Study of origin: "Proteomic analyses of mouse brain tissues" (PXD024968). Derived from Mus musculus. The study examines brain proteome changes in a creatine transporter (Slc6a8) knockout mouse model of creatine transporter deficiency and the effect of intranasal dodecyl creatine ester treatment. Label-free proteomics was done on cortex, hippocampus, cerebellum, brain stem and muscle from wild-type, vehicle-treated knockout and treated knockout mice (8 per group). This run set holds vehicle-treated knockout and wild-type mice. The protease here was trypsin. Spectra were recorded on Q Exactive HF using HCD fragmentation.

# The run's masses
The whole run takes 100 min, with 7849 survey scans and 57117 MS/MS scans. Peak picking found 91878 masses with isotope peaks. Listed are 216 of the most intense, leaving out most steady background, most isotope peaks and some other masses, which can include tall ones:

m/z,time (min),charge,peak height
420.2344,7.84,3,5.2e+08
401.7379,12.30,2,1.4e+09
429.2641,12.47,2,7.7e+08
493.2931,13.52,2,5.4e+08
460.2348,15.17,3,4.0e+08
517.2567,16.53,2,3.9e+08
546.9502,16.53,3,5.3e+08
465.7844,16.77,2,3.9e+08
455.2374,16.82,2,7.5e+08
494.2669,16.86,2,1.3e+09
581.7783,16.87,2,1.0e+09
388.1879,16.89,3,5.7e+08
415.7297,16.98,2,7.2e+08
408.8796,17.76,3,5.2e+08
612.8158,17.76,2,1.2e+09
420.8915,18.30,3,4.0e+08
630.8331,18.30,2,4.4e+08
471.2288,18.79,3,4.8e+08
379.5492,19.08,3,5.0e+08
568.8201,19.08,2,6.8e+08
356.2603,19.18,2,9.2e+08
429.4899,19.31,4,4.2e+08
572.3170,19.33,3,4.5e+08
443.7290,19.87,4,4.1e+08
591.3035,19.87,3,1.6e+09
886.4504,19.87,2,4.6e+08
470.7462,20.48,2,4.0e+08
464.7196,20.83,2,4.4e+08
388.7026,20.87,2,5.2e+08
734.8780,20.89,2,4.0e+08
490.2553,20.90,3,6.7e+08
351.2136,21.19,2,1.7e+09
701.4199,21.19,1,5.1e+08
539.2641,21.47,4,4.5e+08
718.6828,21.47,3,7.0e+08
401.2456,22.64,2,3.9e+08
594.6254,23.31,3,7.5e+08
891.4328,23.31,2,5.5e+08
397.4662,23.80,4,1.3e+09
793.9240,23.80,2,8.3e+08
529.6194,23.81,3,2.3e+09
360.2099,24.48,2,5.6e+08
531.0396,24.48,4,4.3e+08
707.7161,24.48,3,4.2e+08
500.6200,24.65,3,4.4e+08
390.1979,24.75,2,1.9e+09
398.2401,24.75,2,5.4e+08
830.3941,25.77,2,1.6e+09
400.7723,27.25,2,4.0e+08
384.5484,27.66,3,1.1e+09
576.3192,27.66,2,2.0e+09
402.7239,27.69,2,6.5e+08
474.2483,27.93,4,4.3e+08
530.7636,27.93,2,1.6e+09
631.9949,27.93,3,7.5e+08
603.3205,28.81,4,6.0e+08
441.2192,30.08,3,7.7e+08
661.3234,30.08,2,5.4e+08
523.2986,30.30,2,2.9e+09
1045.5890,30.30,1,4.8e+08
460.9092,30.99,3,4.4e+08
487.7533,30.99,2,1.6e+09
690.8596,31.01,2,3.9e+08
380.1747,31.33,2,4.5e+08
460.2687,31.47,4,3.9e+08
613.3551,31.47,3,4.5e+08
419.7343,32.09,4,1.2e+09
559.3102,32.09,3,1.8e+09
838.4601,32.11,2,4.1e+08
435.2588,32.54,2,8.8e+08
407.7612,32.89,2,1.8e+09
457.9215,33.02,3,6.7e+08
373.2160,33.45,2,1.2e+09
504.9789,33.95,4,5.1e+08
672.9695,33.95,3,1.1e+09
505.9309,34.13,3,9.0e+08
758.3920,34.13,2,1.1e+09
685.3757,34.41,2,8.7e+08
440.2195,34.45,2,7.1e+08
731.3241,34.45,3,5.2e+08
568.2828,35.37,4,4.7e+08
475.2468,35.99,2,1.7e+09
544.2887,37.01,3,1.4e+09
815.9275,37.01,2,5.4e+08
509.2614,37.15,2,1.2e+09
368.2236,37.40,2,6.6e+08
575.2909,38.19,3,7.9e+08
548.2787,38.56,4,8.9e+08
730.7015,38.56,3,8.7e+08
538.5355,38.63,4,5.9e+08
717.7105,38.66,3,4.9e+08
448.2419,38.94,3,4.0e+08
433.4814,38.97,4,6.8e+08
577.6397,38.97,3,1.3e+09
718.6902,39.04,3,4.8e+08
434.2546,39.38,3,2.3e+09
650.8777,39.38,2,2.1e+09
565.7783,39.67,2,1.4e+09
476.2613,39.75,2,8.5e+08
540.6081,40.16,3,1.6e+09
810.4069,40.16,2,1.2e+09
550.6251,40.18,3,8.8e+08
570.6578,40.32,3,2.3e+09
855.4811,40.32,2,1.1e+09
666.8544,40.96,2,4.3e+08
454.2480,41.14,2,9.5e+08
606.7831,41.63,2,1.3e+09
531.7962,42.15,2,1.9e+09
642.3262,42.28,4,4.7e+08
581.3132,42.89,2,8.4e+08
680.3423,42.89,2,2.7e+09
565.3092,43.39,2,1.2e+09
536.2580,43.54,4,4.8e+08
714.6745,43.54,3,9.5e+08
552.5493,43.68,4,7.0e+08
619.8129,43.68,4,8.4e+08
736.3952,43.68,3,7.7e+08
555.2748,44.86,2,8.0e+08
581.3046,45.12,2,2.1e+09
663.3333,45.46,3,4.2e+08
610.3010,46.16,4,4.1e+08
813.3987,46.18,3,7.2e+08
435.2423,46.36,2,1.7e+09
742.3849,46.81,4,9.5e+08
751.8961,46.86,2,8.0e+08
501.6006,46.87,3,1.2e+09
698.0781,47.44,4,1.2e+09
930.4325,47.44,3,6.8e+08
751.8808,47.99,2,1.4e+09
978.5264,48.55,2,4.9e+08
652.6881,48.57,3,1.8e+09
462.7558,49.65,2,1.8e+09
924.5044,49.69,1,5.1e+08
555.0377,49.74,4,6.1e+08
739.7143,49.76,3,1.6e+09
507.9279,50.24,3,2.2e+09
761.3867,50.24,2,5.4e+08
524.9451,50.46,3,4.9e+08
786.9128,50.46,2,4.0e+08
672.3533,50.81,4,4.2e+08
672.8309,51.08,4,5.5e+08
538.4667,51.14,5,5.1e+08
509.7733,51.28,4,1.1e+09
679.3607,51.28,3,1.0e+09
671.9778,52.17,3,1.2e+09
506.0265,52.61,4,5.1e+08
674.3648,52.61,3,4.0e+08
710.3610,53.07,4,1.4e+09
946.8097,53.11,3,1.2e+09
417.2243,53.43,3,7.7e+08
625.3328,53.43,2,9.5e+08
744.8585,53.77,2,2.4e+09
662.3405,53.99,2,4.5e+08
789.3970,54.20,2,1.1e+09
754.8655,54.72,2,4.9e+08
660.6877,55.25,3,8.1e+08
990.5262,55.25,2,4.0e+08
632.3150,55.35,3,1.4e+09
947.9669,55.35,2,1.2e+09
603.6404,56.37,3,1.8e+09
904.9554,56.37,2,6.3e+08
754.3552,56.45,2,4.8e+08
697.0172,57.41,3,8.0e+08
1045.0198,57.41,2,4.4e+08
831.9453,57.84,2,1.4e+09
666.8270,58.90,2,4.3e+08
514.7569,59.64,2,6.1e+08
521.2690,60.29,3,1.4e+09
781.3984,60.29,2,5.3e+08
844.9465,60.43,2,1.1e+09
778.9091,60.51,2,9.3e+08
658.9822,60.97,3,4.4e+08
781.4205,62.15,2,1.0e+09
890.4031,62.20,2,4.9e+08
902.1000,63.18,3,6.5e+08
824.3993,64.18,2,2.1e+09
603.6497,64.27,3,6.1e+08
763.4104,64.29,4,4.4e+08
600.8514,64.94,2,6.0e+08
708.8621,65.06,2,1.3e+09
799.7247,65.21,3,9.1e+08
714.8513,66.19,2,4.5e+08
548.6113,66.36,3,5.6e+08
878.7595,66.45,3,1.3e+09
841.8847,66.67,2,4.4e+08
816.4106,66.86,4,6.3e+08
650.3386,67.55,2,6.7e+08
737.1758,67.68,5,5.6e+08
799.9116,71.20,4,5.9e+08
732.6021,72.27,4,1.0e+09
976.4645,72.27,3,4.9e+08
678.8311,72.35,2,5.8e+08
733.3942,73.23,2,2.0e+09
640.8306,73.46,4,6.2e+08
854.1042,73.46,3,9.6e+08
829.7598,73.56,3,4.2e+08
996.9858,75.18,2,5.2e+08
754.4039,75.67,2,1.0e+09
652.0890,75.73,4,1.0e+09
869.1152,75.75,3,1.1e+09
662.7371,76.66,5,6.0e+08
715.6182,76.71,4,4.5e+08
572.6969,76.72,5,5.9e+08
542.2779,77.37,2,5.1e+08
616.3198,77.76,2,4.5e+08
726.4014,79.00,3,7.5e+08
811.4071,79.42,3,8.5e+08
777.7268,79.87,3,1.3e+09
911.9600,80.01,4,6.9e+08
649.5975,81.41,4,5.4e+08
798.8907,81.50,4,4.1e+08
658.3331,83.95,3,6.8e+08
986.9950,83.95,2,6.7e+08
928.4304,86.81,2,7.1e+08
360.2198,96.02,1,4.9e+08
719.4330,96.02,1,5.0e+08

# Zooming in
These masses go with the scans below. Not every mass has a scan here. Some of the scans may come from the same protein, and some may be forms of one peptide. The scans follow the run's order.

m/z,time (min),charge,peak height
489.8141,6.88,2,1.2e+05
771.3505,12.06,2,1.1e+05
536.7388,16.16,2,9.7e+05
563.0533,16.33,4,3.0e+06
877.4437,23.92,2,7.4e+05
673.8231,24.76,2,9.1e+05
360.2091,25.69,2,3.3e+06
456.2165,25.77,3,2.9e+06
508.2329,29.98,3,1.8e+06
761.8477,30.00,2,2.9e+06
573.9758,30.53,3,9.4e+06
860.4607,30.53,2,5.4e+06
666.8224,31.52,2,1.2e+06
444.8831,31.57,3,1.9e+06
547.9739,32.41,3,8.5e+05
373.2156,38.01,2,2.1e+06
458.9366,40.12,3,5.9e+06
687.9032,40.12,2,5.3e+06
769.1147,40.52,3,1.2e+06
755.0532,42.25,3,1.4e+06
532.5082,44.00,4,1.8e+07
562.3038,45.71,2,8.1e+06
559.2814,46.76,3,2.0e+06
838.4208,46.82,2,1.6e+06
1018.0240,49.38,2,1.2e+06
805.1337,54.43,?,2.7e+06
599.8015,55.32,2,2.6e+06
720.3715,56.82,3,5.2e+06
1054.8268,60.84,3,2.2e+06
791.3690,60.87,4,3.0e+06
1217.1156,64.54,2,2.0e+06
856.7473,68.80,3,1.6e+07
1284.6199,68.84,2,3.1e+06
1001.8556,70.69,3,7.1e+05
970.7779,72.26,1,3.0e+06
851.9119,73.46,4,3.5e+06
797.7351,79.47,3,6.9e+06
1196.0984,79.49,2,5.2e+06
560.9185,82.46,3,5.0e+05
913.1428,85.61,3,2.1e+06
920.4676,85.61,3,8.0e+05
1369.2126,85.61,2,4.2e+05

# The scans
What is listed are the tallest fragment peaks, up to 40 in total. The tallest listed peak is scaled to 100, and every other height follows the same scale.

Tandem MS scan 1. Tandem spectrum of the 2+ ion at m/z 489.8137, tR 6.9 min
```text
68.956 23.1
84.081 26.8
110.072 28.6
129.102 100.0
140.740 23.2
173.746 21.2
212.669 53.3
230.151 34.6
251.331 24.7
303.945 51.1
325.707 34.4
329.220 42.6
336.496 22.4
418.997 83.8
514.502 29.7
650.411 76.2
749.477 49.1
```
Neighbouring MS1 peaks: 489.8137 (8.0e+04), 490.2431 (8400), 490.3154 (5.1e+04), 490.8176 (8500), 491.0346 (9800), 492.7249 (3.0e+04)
Assigned peaks: y5 at 650.411, y5^2+ at 325.707, y6 +V at 749.477, b2 +TK at 230.151, b3 +V at 329.220, y1-18 at 129.102, immonium K-17 at 84.081, immonium H at 110.072
Best hit: TKVHIRPK
Posterior probability: 90%
From: Cytosol aminopeptidase (Lap3, Q9CPY7)

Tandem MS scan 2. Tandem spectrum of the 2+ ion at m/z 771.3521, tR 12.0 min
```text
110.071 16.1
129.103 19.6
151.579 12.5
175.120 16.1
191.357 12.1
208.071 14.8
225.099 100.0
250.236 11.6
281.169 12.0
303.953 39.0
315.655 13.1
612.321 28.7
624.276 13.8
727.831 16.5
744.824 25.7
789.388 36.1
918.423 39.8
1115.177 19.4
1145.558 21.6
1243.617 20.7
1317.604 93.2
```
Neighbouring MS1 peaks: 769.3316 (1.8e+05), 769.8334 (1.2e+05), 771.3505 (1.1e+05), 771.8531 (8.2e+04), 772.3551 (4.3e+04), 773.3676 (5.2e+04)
Assigned peaks: y1 +R at 175.120, y7 at 789.388, y8 +E at 918.423, y10 +NL at 1145.558, y12 +GD at 1317.604, y13^2+ +H at 727.831, b2 +SH at 225.099, b6 at 624.276, immonium H at 110.071
Best hit: SHGDNLEGQQEATR
Posterior probability: 90%
From: Transforming, acidic coiled-coil containing protein 2 (Tacc2, E9Q8T1)

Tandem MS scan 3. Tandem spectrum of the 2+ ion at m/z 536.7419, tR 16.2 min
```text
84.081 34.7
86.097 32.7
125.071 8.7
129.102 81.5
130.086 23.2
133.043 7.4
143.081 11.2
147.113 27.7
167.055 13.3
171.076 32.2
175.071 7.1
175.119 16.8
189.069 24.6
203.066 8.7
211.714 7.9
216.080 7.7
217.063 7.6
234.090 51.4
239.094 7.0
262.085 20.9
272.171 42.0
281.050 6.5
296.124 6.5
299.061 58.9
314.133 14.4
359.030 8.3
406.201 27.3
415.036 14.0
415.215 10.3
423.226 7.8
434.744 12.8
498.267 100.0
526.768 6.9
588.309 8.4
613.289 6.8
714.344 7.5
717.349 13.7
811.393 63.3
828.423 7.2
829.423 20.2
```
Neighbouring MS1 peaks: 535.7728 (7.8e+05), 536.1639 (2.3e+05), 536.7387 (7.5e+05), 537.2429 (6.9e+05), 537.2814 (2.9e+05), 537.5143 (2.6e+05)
Assigned peaks: y1 +R at 175.119, y2 +P at 272.171, y4 +PE at 498.267, y5 +D at 613.289, y6 +T at 714.344, y7 +P at 811.393, y7^2+ at 406.201, b2 +C[+57.0215]T at 262.085, a1 at 133.043, a2 at 234.090, internal-PTD-18 at 296.124, internal-PTD at 314.133
Best hit: C[+57.0215]TPTDPEPR
Posterior probability: 99%
From: Alpha-1-syntrophin (Snta1, Q61234)

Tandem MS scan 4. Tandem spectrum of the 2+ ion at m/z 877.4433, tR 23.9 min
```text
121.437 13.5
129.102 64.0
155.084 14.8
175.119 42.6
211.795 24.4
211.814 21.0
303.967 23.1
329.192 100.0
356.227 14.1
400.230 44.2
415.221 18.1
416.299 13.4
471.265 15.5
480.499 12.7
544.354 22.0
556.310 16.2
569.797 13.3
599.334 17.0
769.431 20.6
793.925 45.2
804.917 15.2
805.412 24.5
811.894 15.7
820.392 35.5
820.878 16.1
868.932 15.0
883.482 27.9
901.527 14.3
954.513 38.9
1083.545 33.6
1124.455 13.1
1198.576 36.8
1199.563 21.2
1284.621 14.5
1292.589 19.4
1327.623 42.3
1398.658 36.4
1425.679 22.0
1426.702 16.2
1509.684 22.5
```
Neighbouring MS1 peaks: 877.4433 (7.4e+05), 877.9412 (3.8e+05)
Assigned peaks: y1 +R at 175.119, y3 +PG at 329.192, y4 +A at 400.230, y5 +A at 471.265, y6 +Q at 599.334, y8 +GL at 769.431, y9 +N at 883.482, y10 +A at 954.513, y11 +E at 1083.545, y12 +D at 1198.576, y13 +E at 1327.623, y14 +A at 1398.658, b3 +KVQ at 356.227, b5 +AE at 556.310, b14 at 1425.679, y15-17 at 1509.684, precursor-17^2+ at 868.932
Best hit: KVQAEDEANGLQAAPGR
Posterior probability: 99%
From: CAP-Gly domain-containing linker protein 1 (Clip1, Q922J3)

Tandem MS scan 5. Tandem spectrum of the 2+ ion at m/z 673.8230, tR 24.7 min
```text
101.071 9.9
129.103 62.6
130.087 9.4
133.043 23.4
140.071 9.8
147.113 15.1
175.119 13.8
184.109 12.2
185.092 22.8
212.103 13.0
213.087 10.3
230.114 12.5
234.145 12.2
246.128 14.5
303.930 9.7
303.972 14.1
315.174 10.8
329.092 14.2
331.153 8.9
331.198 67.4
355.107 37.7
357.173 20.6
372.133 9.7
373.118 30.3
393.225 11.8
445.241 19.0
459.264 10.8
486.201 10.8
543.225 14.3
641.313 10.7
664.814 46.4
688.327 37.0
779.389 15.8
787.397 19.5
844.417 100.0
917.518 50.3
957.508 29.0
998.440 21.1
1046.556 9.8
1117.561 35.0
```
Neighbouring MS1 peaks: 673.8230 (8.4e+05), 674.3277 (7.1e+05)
Assigned peaks: y1 +K at 147.113, y2 +S at 234.145, y3 +P at 331.198, y4 +N at 445.241, y6 +NE at 688.327, y7 +V at 787.397, y8 +G at 844.417, y9 +L at 957.508, b2 +QT at 230.114, y1-18 at 129.103, y1-17 at 130.087, b2-18 at 212.103, b2-17 at 213.087, b3-18 at 372.133, b3-17 at 373.118, b4-17 at 486.201, b5-17 at 543.225, b6-18 at 641.313, b9-18 at 998.440, a1 at 101.071, precursor-18^2+ at 664.814, internal-PS at 185.092, immonium C(cam) at 133.043
Best hit: QTC[+57.0215]LGVNENPSK
Posterior probability: 99%
From: Protein phosphatase 1 regulatory subunit 3A (Ppp1r3a, Q99MR9)

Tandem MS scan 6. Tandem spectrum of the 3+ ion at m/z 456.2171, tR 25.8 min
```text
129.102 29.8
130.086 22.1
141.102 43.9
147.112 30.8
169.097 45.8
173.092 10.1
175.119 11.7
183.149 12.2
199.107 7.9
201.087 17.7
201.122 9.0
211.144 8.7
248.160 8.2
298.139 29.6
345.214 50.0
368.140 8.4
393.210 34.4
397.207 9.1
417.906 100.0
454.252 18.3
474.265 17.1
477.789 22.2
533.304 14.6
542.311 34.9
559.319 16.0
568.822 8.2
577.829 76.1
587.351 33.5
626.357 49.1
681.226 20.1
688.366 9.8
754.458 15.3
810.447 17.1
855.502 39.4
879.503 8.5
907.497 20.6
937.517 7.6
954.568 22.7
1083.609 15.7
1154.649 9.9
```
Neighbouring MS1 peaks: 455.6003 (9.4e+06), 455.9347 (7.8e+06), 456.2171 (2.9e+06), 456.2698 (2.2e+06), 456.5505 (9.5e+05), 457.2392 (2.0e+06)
Assigned peaks: y1 +K at 147.112, y2 +T at 248.160, y5 +VPD at 559.319, y7^2+ +PE at 393.210, y1-18 at 129.102, y1-17 at 130.086, y3-18^2+ at 173.092, a2 at 199.107
Best hit: EPEPEPEVPDTK
Posterior probability: 90%
From: Small ribosomal subunit protein uS5m (Mrps5, Q99N87)

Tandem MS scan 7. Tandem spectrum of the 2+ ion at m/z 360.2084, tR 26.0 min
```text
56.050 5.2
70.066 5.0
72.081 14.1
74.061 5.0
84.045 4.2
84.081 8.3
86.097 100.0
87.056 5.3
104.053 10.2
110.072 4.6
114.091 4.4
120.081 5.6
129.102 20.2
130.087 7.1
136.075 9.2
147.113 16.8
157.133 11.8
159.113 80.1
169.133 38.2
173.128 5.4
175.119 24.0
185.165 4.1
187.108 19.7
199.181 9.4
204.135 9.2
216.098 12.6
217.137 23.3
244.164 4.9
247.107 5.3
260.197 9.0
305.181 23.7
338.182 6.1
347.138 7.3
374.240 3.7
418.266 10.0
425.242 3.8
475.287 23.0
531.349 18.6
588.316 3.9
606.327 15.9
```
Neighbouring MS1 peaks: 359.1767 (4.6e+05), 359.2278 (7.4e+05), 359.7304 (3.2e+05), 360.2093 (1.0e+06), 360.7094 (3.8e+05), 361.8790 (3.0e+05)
Assigned peaks: y1 +K at 147.113, y2 +L at 260.197, y4 +AS at 418.266, y5 +G at 475.287, y1-18 at 129.102, y1-17 at 130.087, a2 at 217.137, internal-GAS at 216.098, immonium P at 70.066, immonium K-17 at 84.081, immonium L/I at 86.097, immonium F at 120.081
Best hit: FPGASLK
Posterior probability: 70%

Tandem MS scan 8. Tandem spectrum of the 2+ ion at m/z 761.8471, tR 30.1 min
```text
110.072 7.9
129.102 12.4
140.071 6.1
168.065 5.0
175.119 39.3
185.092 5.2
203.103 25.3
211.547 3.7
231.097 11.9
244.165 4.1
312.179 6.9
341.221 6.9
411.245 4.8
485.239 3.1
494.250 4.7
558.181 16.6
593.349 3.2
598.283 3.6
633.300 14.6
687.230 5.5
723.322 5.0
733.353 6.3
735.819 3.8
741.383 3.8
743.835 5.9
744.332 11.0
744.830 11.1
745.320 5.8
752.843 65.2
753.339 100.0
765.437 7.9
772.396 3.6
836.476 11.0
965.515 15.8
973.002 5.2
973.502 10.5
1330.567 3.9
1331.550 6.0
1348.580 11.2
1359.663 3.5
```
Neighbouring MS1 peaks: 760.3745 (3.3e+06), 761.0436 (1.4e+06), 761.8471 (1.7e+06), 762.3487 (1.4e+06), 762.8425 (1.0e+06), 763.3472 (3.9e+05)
Assigned peaks: y1 +R at 175.119, y2 +H at 312.179, y3 +V at 411.245, y7 at 765.437, y8 +A at 836.476, y9 +E at 965.515, b4 at 558.181, b5 +E at 687.230, b12 at 1348.580, y5-18 at 593.349, b12-18 at 1330.567, b12-17 at 1331.550, precursor-18^2+ at 752.843, precursor-17^2+ at 753.339, internal-PS at 185.092, immonium H at 110.072
Best hit: QEYDEAGPSIVHR, carrying a sodium ion in place of a proton (+21.982 Da) at an undetermined site
Posterior probability: 90%
From: Actin, alpha skeletal muscle (Acta1, P68134) (or a close relative)

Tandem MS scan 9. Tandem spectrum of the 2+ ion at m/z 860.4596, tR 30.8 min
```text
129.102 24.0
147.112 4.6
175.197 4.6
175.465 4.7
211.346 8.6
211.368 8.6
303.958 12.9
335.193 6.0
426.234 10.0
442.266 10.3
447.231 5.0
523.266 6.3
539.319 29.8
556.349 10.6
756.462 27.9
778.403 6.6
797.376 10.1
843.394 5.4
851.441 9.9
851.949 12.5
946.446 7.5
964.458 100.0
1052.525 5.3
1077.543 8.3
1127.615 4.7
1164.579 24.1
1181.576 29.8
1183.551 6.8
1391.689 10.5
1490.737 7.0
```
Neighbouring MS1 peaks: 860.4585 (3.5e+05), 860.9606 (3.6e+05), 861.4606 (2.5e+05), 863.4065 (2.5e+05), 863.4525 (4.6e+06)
Assigned peaks: y1 +K at 147.112, y3 +ST at 335.193, y5 +TS at 523.266, y9 at 964.458, y10 +I at 1077.543, y11 +S at 1164.579, y13 +NL at 1391.689, b5 at 556.349, b7 +SI at 756.462, y1-18 at 129.102, y9-18 at 946.446, b4-17 at 426.234, b5-17 at 539.319, b15-18^2+ at 778.403, precursor-18^2+ at 851.441, precursor-17^2+ at 851.949
Best hit: KTVNLSIPQSETSSTK
Posterior probability: 90%
From: AMP deaminase 1 (Ampd1, Q3V1D3)

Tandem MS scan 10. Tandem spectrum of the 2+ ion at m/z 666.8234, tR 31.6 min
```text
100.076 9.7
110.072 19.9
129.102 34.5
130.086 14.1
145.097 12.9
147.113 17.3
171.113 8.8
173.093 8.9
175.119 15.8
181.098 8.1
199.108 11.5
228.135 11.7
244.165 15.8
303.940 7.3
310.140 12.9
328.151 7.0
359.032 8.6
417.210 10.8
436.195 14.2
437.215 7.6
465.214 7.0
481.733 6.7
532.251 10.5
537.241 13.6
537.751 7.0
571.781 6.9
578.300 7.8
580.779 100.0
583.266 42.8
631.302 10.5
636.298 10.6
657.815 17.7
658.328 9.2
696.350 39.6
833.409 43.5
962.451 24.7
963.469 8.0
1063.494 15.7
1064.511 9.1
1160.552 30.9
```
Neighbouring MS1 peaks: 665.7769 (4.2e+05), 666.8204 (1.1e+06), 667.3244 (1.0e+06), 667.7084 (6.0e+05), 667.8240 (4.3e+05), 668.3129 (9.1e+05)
Assigned peaks: y1 +R at 175.119, y3 +TC[+57.0215] at 436.195, y4 +F at 583.266, y5 +L at 696.350, y6 +H at 833.409, y6^2+ at 417.210, y7 +E at 962.451, y7^2+ at 481.733, y8 +T at 1063.494, y8^2+ at 532.251, y9 +P at 1160.552, y9^2+ at 580.779, y10^2+ +T at 631.302, b2 +AT at 173.093, y9-18^2+ at 571.781, a2 at 145.097, precursor-18^2+ at 657.815, internal-TP-28 at 171.113, internal-TP-18 at 181.098, internal-TP at 199.108, internal-PTE-18 at 310.140, internal-PTE at 328.151, immonium H at 110.072
Best hit: ATPTEHLFTC[+57.0215]R
Posterior probability: 99%
From: Protein phosphatase 1 regulatory subunit 3A (Ppp1r3a, Q99MR9)

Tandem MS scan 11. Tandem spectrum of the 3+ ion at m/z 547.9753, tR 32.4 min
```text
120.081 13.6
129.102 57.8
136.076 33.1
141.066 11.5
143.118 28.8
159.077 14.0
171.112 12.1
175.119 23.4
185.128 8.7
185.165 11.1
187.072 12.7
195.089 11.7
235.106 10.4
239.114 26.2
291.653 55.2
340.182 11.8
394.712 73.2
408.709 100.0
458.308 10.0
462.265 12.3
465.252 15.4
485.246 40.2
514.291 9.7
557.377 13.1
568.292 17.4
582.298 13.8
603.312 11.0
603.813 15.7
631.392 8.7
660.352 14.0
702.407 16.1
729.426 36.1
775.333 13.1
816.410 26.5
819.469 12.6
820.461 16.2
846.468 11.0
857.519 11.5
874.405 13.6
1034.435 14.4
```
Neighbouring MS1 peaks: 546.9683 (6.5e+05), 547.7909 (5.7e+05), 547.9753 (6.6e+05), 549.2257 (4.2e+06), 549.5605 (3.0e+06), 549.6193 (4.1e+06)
Assigned peaks: y1 +R at 175.119, y4 +AVI at 458.308, y5 +V at 557.377, y7 +GD at 729.426, y8 +K at 857.519, y13^2+ at 702.407, y14^3+ +H at 514.291, b2 +TH at 239.114, immonium Y at 136.076
Best hit: THINYGVKGDVAVIR
Posterior probability: 90%
From: Trifunctional enzyme subunit alpha, mitochondrial (Hadha, Q8BMS1)

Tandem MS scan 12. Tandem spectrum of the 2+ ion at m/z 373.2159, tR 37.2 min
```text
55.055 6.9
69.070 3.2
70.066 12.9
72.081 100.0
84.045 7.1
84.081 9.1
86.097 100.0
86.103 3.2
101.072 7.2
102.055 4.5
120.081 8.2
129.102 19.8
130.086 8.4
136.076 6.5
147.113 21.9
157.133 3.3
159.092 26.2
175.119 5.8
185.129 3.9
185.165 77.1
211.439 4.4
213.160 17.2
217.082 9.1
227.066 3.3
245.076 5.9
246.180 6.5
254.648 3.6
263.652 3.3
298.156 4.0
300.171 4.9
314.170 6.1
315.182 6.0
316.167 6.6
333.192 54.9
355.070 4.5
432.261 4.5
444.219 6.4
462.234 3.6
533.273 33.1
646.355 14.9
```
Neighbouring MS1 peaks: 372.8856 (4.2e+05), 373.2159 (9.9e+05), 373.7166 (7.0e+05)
Assigned peaks: y1 +R at 175.119, y4 +SGL at 432.261, b3 +EAL at 314.170, a1 at 102.055, immonium E-18 at 84.045, immonium L/I at 86.097
Best hit: EALSGLR
Posterior probability: 30%
Alternative assignments: LAVESAR [5%]
The evidence is split between these peptides.
From: F-box and leucine-rich repeat protein 9 (Fbxl9, A0A1B0GQY9), if the peptide is right

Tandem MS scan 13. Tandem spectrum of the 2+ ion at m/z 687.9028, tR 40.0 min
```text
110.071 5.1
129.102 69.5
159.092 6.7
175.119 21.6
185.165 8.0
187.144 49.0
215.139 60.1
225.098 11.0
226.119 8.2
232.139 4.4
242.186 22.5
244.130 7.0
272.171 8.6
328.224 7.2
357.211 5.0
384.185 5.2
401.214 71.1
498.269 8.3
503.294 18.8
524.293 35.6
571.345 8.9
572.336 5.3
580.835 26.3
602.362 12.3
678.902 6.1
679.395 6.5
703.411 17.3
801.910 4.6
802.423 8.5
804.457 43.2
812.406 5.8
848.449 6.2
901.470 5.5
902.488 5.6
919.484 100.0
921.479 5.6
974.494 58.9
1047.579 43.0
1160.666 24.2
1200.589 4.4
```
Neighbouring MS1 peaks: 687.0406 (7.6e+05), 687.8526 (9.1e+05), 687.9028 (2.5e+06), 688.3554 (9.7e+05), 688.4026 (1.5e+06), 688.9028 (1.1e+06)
Assigned peaks: y1 +R at 175.119, y2 +G at 232.139, y5 +TGL at 503.294, y6 +V at 602.362, y7 +T at 703.411, y8 +T at 804.457, y9 +D at 919.484, y10 +K at 1047.579, y10^2+ at 524.293, y11 +L at 1160.666, y11^2+ at 580.835, b2 +TL at 215.139, b3 +L at 328.224, b5 +KD at 571.345, b11^2+ at 572.336, y9-18 at 901.470, a2 at 187.144, precursor-18^2+ at 678.902, internal-LK at 242.186, internal-KD at 244.130, internal-LKD at 357.211
Best hit: TLLKDTTVTGLGR
Posterior probability: 99%
From: Trifunctional enzyme subunit alpha, mitochondrial (Hadha, Q8BMS1)

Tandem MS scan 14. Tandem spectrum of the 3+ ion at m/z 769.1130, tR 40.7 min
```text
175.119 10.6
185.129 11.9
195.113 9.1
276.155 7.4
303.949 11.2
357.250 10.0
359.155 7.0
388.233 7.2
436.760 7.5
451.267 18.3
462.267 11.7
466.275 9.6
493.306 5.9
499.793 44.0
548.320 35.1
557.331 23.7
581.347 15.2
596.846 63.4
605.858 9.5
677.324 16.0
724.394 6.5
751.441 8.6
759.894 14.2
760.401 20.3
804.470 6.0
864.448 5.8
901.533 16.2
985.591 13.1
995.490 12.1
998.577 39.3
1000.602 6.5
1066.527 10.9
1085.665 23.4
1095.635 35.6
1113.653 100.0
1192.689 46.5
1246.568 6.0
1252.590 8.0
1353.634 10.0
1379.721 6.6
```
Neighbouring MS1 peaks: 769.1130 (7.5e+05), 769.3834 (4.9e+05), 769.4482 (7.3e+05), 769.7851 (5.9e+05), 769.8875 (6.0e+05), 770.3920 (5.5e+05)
Assigned peaks: y1 +R at 175.119, y4 +PPP at 466.275, y7 +PLQ at 804.470, y8 +P at 901.533, y8^2+ at 451.267, y9 +P at 998.577, y9^2+ at 499.793, y10 +P at 1095.635, y10^2+ at 548.320, y11 +P at 1192.689, y11^2+ at 596.846, b5 at 581.347, b7^2+ +PP at 388.233, b8^2+ +P at 436.760, b9 +L at 985.591, b9^2+ at 493.306, b10 +Q at 1113.653, b10^2+ at 557.331, b11^2+ +P at 605.858, b14^2+ +PPP at 751.441, a10 at 1085.665, internal-PP at 195.113
Best hit: RKPQAPPPLQPPPPPLQPPPR
Posterior probability: 99%
From: Junctional sarcoplasmic reticulum protein 1 (Jsrp1, Q3MI48)

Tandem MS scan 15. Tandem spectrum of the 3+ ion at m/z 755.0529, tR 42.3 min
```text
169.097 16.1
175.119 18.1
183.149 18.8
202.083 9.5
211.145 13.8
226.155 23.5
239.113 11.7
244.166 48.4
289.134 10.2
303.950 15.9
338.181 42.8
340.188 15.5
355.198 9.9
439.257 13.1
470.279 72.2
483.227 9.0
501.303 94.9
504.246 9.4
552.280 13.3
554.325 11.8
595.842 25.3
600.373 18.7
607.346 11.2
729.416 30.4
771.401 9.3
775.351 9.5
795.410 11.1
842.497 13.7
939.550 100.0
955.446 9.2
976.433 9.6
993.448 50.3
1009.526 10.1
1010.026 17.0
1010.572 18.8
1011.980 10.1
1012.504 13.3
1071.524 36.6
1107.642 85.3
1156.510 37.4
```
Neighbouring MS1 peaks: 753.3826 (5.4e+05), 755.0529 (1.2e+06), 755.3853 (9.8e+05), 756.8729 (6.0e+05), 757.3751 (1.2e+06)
Assigned peaks: y4 at 501.303, y5 +V at 600.373, y6 +E at 729.416, y7 +L at 842.497, y8 +P at 939.550, y8^2+ at 470.279, y10 +PA at 1107.642, y10^2+ at 554.325, b2 +SN at 202.083, b9 at 993.448, b10 +Y at 1156.510, internal-PA at 169.097, internal-PL-28 at 183.149, internal-PL at 211.145, internal-KP at 226.155, internal-C[+57.0215]K at 289.134, internal-PLE at 340.188, internal-PKE at 355.198, internal-PLEV at 439.257, internal-TFAY at 483.227, internal-PSTFA at 504.246, internal-PAPLEV at 607.346
Best hit: SNC[+57.0215]KPSTFAYPAPLEVPKEK
Posterior probability: 99%
From: 26S proteasome non-ATPase regulatory subunit 1 (Psmd1, Q3TXS7)

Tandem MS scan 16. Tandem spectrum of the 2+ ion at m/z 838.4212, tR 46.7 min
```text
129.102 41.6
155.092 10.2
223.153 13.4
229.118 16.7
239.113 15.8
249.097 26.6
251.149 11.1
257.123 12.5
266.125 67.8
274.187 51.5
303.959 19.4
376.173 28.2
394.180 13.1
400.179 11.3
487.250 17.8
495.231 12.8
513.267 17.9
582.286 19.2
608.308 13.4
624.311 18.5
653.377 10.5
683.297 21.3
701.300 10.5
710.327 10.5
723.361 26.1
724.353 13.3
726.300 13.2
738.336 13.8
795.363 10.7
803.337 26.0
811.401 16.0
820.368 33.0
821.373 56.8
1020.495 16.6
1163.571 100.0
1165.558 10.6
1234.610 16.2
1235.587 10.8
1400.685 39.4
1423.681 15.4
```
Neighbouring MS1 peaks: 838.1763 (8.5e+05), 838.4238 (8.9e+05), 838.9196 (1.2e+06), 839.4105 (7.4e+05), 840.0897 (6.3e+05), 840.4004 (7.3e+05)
Assigned peaks: y5 at 487.250, y6 +H at 624.311, y11 at 1163.571, y11^2+ at 582.286, y12 +A at 1234.610, y14^2+ +VN at 724.353, b2 +LD at 229.118, b5 +VNA at 513.267, y1-18 at 129.102, y8-17 at 821.373, internal-DVNA at 400.179
Best hit: LDVNAPDIDVHGPEGK
Posterior probability: 90%
From: AHNAK nucleoprotein (Ahnak, E9Q616)

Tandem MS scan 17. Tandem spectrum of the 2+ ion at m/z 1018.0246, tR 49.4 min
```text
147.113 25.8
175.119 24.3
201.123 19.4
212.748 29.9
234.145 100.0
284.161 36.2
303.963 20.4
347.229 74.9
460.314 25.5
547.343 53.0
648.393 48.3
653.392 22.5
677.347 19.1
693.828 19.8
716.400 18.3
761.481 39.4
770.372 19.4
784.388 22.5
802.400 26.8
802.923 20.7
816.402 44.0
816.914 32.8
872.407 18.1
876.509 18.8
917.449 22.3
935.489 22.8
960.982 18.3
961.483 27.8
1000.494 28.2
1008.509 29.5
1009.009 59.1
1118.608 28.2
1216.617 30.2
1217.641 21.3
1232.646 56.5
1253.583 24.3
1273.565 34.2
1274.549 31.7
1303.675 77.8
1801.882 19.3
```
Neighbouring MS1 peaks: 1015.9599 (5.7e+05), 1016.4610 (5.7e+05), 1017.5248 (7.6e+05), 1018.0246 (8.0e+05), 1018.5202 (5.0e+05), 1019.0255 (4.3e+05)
Assigned peaks: y1 +K at 147.113, y2 +S at 234.145, y3 +L at 347.229, y4 +L at 460.314, y5 +S at 547.343, y6 +T at 648.393, y7 +L at 761.481, y8 +D at 876.509, y10 +NQ at 1118.608, y11 +N at 1232.646, y12 +A at 1303.675, y13^2+ +K at 716.400, y18^2+ at 960.982, b2 +IS at 201.123, b8 at 802.400, b12 at 1273.565, b13^2+ +L at 693.828, b3-18 at 284.161, b8-18 at 784.388, precursor-18^2+ at 1008.509, precursor-17^2+ at 1009.009, y18^2+ M+1 at 961.483
Best hit: ISTEGDKANNQDLTSLLSK picked at isotope +1
Posterior probability: 99%
From: Protein phosphatase 1 regulatory subunit 3A (Ppp1r3a, Q99MR9)

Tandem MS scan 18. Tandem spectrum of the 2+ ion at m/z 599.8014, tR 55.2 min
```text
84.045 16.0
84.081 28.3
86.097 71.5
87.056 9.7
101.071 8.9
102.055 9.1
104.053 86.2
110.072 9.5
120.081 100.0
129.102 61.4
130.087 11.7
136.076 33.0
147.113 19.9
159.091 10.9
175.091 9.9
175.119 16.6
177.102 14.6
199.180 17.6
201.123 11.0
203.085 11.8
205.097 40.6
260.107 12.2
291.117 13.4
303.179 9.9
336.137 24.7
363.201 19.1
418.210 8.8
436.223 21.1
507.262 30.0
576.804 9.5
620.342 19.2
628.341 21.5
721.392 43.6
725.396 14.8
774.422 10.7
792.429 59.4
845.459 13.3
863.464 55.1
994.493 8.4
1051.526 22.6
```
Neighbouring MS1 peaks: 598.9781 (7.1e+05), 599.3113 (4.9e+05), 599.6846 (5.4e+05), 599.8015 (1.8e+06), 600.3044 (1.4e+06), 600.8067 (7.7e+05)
Assigned peaks: y1 +K at 147.113, y4 +GTM at 436.223, y5 +A at 507.262, y6 +L at 620.342, y7 +T at 721.392, y8 +A at 792.429, y9 +A at 863.464, y11 +GM at 1051.526, b2 +FG at 205.097, b3 +M at 336.137, y1-18 at 129.102, y1-17 at 130.087, y4-18 at 418.210, y8-18 at 774.422, y9-18 at 845.459, a2 at 177.102, internal-MA-28 at 175.091, internal-MA at 203.085, internal-GMA at 260.107, immonium K-17 at 84.081, immonium L/I at 86.097, immonium M at 104.053, immonium F at 120.081
Best hit: FGMAATLAGTMK
Posterior probability: 99%
From: Very long-chain specific acyl-CoA dehydrogenase, mitochondrial (Acadvl, P50544)

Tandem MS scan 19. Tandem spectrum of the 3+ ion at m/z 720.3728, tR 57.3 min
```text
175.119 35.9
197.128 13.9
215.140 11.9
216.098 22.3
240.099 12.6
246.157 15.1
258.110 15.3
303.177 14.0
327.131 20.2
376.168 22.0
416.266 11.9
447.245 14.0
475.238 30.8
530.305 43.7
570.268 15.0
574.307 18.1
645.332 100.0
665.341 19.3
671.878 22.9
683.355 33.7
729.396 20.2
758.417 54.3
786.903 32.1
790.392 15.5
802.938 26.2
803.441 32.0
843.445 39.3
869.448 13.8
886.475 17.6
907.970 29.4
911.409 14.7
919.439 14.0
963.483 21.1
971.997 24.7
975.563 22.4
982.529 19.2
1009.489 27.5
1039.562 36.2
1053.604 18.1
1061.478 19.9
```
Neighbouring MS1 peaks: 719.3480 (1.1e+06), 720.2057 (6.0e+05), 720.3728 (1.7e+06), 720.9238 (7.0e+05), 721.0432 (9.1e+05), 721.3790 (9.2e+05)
Assigned peaks: y1 +R at 175.119, y2 +A at 246.157, y12^2+ at 671.878, y13^2+ +D at 729.396, y14^2+ +D at 786.903, y15^2+ +L at 843.445, y16^2+ +E at 907.970, y17^2+ +Q at 971.997, b2 +SQ at 216.098, y17-17^2+ at 963.483, b3-17 at 327.131
Best hit: SQQELDDALQIGSLREEAR picked at isotope +1
Posterior probability: 90%
From: Transforming, acidic coiled-coil containing protein 2 (Tacc2, E9Q8T1)

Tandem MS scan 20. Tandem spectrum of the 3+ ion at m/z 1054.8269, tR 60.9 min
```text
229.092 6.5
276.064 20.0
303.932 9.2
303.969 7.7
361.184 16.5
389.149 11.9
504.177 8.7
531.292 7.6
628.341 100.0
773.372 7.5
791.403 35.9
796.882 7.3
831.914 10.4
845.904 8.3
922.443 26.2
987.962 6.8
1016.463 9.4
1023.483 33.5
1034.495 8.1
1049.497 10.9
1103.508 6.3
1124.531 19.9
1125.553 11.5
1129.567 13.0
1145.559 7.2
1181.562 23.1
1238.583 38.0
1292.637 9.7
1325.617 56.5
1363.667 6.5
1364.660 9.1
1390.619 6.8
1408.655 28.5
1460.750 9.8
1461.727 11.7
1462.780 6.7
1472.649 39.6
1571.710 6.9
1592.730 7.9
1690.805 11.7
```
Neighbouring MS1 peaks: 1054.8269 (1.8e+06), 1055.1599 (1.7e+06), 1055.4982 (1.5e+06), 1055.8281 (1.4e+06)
Assigned peaks: y3 +ADR at 361.184, y5 +GI at 531.292, y6 +P at 628.341, y7 +Y at 791.403, y8 +M at 922.443, y9 +T at 1023.483, y10 +T at 1124.531, y11 +G at 1181.562, y12 +G at 1238.583, y13 +S at 1325.617, y14 +M[+15.9949] at 1472.649, y15 +V at 1571.710, b2 +C[+57.0215]D at 276.064, b3 +I at 389.149, b4 +D at 504.177, b9 at 1129.567, b10 +Y at 1292.637, b11 +A at 1363.667, b14 +NNV at 1690.805, b14^2+ at 845.904, y14-64 at 1408.655, internal-NN at 229.092, b11 M+1 at 1364.660
Best hit: C[+57.0215]DIDIRKDLYANNVM[+15.9949]SGGTTMYPGIADR
Posterior probability: 99%
From: Actin, alpha skeletal muscle (Acta1, P68134)

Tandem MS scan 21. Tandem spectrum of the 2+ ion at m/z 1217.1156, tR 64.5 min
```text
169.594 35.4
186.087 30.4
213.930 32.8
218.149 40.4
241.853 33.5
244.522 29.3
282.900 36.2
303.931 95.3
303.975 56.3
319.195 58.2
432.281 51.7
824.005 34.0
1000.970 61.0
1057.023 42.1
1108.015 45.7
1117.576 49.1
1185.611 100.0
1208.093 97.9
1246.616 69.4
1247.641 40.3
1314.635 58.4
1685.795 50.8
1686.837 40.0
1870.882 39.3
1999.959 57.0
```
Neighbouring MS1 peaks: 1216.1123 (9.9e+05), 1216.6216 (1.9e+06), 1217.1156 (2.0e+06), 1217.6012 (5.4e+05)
Assigned peaks: nothing assigned
Best hit: not identified
Seems to contain ions of: IKELTERAEDEEEINAELTAK (2+, m/z 1216.12): y2 at 218.149, y3 at 319.195, y4 at 432.281, y10 at 1117.576, b10 at 1185.611, y11 at 1246.616

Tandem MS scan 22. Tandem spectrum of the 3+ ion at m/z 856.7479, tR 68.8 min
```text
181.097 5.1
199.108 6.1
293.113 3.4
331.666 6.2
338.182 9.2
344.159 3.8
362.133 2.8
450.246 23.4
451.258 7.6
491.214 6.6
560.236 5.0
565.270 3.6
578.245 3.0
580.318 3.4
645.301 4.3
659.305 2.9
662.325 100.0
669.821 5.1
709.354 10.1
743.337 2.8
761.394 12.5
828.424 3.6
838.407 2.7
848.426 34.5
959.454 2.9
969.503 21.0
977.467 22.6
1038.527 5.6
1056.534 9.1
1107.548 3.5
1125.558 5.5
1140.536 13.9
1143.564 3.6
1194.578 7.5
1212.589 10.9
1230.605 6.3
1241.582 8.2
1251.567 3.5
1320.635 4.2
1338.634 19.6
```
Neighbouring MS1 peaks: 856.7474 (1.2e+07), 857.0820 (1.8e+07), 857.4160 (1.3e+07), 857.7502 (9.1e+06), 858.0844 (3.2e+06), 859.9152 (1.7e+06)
Assigned peaks: y3 +FQR at 450.246, y4 +D at 565.270, y5 +P at 662.325, y5^2+ at 331.666, y6 +V at 761.394, y7 +S at 848.426, y8 +E at 977.467, y9 +Y at 1140.536, y10 +T at 1241.582, y11 +P at 1338.634, y11^2+ at 669.821, b3 +LSH at 338.182, b6 +IEE at 709.354, b8 +FI at 969.503, b9 +S at 1056.534, b10 +S at 1143.564, b11 +S at 1230.605, y5-17 at 645.301, y8-18 at 959.454, y11-18 at 1320.635, b7-18 at 838.407, b9-18 at 1038.527, b10-18 at 1125.558, b11-18 at 1212.589, internal-PT-18 at 181.097, internal-PT at 199.108, internal-YE at 293.113, internal-PTYE at 491.214, internal-PTYES at 578.245
Best hit: LSHIEEFISSSPTYESVPDFQR
Posterior probability: 99%
From: AMP deaminase 1 (Ampd1, Q3V1D3)

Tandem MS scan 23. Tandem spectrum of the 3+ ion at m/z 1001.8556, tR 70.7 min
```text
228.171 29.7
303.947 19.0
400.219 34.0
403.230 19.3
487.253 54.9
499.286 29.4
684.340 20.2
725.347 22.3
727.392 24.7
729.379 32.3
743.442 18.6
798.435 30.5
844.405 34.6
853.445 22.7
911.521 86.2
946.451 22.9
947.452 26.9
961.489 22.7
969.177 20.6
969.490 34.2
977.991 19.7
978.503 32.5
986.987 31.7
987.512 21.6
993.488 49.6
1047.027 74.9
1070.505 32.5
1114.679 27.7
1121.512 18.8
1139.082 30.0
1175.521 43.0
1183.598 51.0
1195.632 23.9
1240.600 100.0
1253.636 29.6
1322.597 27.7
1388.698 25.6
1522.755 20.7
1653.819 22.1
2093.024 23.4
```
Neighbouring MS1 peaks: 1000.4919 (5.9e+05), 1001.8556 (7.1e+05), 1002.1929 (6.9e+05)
Assigned peaks: y5 at 487.253, y7 +IE at 729.379, y8 +D at 844.405, y11 +PEI at 1183.598, y12 +G at 1240.600, y16 at 1653.819, y20 at 2093.024, y20^2+ at 1047.027, y22^2+ +AL at 1139.082, y23^2+ +L at 1195.632, y27^2+ at 1388.698, b2 +VK at 228.171, b4 +GD at 400.219, b5 +V at 499.286, b7 +DL at 727.392, b8 +A at 798.435, b9 +L at 911.521, b15 at 1522.755
Best hit: VKGDVDLALPNVEGDLKGPEIDIEGPEGK
Posterior probability: 99%
From: AHNAK nucleoprotein (Ahnak, E9Q616)

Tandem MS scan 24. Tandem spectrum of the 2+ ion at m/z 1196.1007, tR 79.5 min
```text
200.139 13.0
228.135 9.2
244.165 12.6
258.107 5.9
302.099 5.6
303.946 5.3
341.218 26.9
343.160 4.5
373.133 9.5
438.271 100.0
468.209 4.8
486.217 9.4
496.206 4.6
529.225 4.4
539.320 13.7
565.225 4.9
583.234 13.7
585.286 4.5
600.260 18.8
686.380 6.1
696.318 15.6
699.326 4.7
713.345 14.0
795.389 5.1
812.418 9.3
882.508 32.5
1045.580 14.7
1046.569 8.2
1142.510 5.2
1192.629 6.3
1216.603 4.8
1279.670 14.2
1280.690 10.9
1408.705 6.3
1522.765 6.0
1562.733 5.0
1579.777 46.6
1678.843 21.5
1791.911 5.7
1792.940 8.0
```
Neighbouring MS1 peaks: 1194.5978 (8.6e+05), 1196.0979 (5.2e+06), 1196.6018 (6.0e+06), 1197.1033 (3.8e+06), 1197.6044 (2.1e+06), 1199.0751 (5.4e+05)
Assigned peaks: y2 +PK at 244.165, y3 +P at 341.218, y4 +P at 438.271, y5 +T at 539.320, y6 +F at 686.380, y8 +PV at 882.508, y9 +Y at 1045.580, y10 +F at 1192.629, y11 +S at 1279.670, y12 +E at 1408.705, y13 +N at 1522.765, y14 +G at 1579.777, y15 +V at 1678.843, y16 +L at 1791.911, b2 +NI at 228.135, b3 +D at 343.160, b5 +GE at 529.225, b6 +A at 600.260, b7 +L at 713.345, b8 +V at 812.418, y14-17 at 1562.733, b6-17 at 583.234, b7-17 at 696.318, b8-17 at 795.389, a2 at 200.139, internal-GEA at 258.107, internal-DGE at 302.099, internal-DGEA at 373.133
Best hit: NIDGEALVGNESFYPVFTPPPK
Posterior probability: 99%
From: AMP deaminase 1 (Ampd1, Q3V1D3)

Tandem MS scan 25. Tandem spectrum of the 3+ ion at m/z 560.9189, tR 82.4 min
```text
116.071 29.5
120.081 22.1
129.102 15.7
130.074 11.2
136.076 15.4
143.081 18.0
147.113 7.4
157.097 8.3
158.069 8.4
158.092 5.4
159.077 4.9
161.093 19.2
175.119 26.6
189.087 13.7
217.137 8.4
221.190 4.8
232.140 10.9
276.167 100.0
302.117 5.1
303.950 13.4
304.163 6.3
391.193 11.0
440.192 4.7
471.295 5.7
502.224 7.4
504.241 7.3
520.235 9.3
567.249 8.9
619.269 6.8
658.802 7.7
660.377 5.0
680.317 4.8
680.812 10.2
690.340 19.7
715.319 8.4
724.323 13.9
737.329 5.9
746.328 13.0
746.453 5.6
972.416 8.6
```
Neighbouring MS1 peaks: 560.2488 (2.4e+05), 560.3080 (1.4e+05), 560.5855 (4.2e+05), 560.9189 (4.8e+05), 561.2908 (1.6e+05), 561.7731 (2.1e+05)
Assigned peaks: y1 +R at 175.119, y2 +E at 304.163, y4 +AE at 504.241, y5 +D at 619.269, y1-17 at 158.092, y11-17^2+ at 715.319, immonium F at 120.081, immonium Y at 136.076
Best hit: YAMTVWYFDAEER
Posterior probability: 90%
From: Prolyl hydroxylase EGLN3 (Egln3, Q91UZ4)

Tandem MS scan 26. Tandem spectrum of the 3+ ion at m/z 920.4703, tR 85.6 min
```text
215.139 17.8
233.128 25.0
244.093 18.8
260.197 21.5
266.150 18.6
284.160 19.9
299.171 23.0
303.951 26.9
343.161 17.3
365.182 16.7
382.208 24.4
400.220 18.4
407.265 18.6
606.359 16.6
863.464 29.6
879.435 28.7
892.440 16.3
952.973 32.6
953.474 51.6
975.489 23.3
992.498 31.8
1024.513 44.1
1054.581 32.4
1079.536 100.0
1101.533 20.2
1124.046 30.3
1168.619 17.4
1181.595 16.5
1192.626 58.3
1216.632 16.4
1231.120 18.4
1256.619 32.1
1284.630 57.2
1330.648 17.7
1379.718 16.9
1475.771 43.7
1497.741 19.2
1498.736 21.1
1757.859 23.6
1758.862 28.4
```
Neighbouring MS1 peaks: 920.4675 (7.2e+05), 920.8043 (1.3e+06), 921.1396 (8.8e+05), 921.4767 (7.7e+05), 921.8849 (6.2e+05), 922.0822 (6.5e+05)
Assigned peaks: nothing assigned
Best hit: unknown

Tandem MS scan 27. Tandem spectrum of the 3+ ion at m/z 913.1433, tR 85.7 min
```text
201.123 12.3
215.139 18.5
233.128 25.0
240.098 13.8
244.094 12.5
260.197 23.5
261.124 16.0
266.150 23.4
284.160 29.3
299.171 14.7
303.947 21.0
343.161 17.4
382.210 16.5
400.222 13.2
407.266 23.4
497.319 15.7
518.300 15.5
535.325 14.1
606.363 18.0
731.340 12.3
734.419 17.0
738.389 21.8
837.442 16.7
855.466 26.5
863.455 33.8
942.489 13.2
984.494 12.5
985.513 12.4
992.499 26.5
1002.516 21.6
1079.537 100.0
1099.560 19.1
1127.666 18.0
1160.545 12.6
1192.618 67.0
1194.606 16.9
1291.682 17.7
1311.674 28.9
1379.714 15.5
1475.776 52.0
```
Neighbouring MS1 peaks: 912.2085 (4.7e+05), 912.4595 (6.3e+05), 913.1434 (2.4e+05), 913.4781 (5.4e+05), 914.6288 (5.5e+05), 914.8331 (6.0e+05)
Assigned peaks: y2 +LK at 260.197, y3 +F at 407.266, y4 +Q at 535.325, y5 +A at 606.363, y6 +Q at 734.419, y7 +E at 863.455, y8 +E at 992.499, y9 +S at 1079.537, y10 +L at 1192.618, y11 +V at 1291.682, y13 +PS at 1475.776, y13^2+ at 738.389, b3 +GQL at 299.171, b4 +T at 400.222, b8 at 855.466, b9 +F at 1002.516, b10 +P at 1099.560, y4-17 at 518.300, b4-18 at 382.210, b8-18 at 837.442, b9-17 at 985.513, internal-LS at 201.123, internal-LT at 215.139, internal-PY-28 at 233.128, internal-DQ at 244.094, internal-PY at 261.124, internal-PSV-18 at 266.150, internal-PSV at 284.160, internal-DQV at 343.161
Best hit: GQLTIDQVFPYPSVLSEEQAQFLK
Posterior probability: 99%
From: Very long-chain specific acyl-CoA dehydrogenase, mitochondrial (Acadvl, P50544)

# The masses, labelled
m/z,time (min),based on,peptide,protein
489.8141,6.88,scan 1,TKVHIRPK,Lap3
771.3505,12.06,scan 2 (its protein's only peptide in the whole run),SHGDNLEGQQEATR,Tacc2 (rests on one peptide)
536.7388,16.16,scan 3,C[+57.0215]TPTDPEPR,Snta1
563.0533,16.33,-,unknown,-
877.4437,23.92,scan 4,KVQAEDEANGLQAAPGR,Clip1
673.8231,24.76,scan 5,QTC[+57.0215]LGVNENPSK,Ppp1r3a
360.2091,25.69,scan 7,FPGASLK (uncertain),-
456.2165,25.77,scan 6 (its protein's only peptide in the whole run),EPEPEPEVPDTK,Mrps5 (rests on one peptide)
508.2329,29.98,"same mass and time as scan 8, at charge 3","QEYDEAGPSIVHR plus a sodium ion in place of a proton (+21.982 Da), site not determined",Acta1 (or a close relative)
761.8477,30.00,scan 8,QEYDEAGPSIVHR + a sodium ion in place of a proton (+21.982 Da) (site open),Acta1 (or a close relative)
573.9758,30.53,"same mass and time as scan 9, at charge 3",KTVNLSIPQSETSSTK,Ampd1
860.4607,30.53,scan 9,KTVNLSIPQSETSSTK,Ampd1
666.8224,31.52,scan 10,ATPTEHLFTC[+57.0215]R,Ppp1r3a
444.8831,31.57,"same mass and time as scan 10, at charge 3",ATPTEHLFTC[+57.0215]R,Ppp1r3a
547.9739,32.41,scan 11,THINYGVKGDVAVIR,Hadha
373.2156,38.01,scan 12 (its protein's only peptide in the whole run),EALSGLR (only a guess),"Fbxl9, if the peptide is right (rests on one peptide)"
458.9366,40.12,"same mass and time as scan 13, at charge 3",TLLKDTTVTGLGR,Hadha
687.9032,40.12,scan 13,TLLKDTTVTGLGR,Hadha
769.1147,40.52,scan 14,RKPQAPPPLQPPPPPLQPPPR,Jsrp1
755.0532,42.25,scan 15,SNC[+57.0215]KPSTFAYPAPLEVPKEK,Psmd1
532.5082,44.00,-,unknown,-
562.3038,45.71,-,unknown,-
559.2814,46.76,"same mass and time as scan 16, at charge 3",LDVNAPDIDVHGPEGK,Ahnak
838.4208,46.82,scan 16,LDVNAPDIDVHGPEGK,Ahnak
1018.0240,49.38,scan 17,ISTEGDKANNQDLTSLLSK picked at isotope +1,Ppp1r3a
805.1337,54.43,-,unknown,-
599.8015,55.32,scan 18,FGMAATLAGTMK,Acadvl
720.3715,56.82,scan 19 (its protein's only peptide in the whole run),SQQELDDALQIGSLREEAR picked at isotope +1,Tacc2 (rests on one peptide)
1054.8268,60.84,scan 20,C[+57.0215]DIDIRKDLYANNVM[+15.9949]SGGTTMYPGIADR,Acta1
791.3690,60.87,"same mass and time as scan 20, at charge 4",C[+57.0215]DIDIRKDLYANNVM[+15.9949]SGGTTMYPGIADR,Acta1
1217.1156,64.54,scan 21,unknown,-
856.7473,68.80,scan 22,LSHIEEFISSSPTYESVPDFQR,Ampd1
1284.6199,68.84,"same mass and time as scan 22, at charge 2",LSHIEEFISSSPTYESVPDFQR,Ampd1
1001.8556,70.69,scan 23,VKGDVDLALPNVEGDLKGPEIDIEGPEGK,Ahnak
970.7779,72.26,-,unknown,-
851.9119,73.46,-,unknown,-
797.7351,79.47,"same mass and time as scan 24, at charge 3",NIDGEALVGNESFYPVFTPPPK,Ampd1
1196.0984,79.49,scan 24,NIDGEALVGNESFYPVFTPPPK,Ampd1
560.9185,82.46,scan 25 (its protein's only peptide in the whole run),YAMTVWYFDAEER,Egln3 (rests on one peptide)
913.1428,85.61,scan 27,GQLTIDQVFPYPSVLSEEQAQFLK,Acadvl
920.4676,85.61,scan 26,unknown,-
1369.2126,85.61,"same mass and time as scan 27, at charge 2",GQLTIDQVFPYPSVLSEEQAQFLK,Acadvl

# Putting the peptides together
- Scans 2 and 19: 2 peptides of Transforming, acidic coiled-coil containing protein 2 (Tacc2, E9Q8T1). These scans cover residues 522-535 and 947-965 of its 2879 residues.
- Scans 5, 10 and 17: 3 peptides of Protein phosphatase 1 regulatory subunit 3A (Ppp1r3a, Q99MR9). These scans cover residues 506-517, 535-553 and 673-683 of its 1089 residues.
- Scans 8 and 20: 2 peptides of Actin, alpha skeletal muscle (Acta1, P68134). These scans cover residues 287-314 and 362-374 of its 377 residues. 1 of the peptides could also come from a close relative.
- Scans 9, 22 and 24: 3 peptides of AMP deaminase 1 (Ampd1, Q3V1D3). These scans cover residues 78-115 and 166-187 of its 745 residues.
- Scans 11 and 13: 2 peptides of Trifunctional enzyme subunit alpha, mitochondrial (Hadha, Q8BMS1). These scans cover residues 39-53 and 387-399 of its 763 residues.
- Scans 16 and 23: 2 peptides of AHNAK nucleoprotein (Ahnak, E9Q616). These scans cover residues 2988-3003 and 4251-4279 of its 5656 residues.
- Scans 18 and 27: 2 peptides of Very long-chain specific acyl-CoA dehydrogenase, mitochondrial (Acadvl, P50544). These scans cover residues 81-104 and 343-354 of its 656 residues.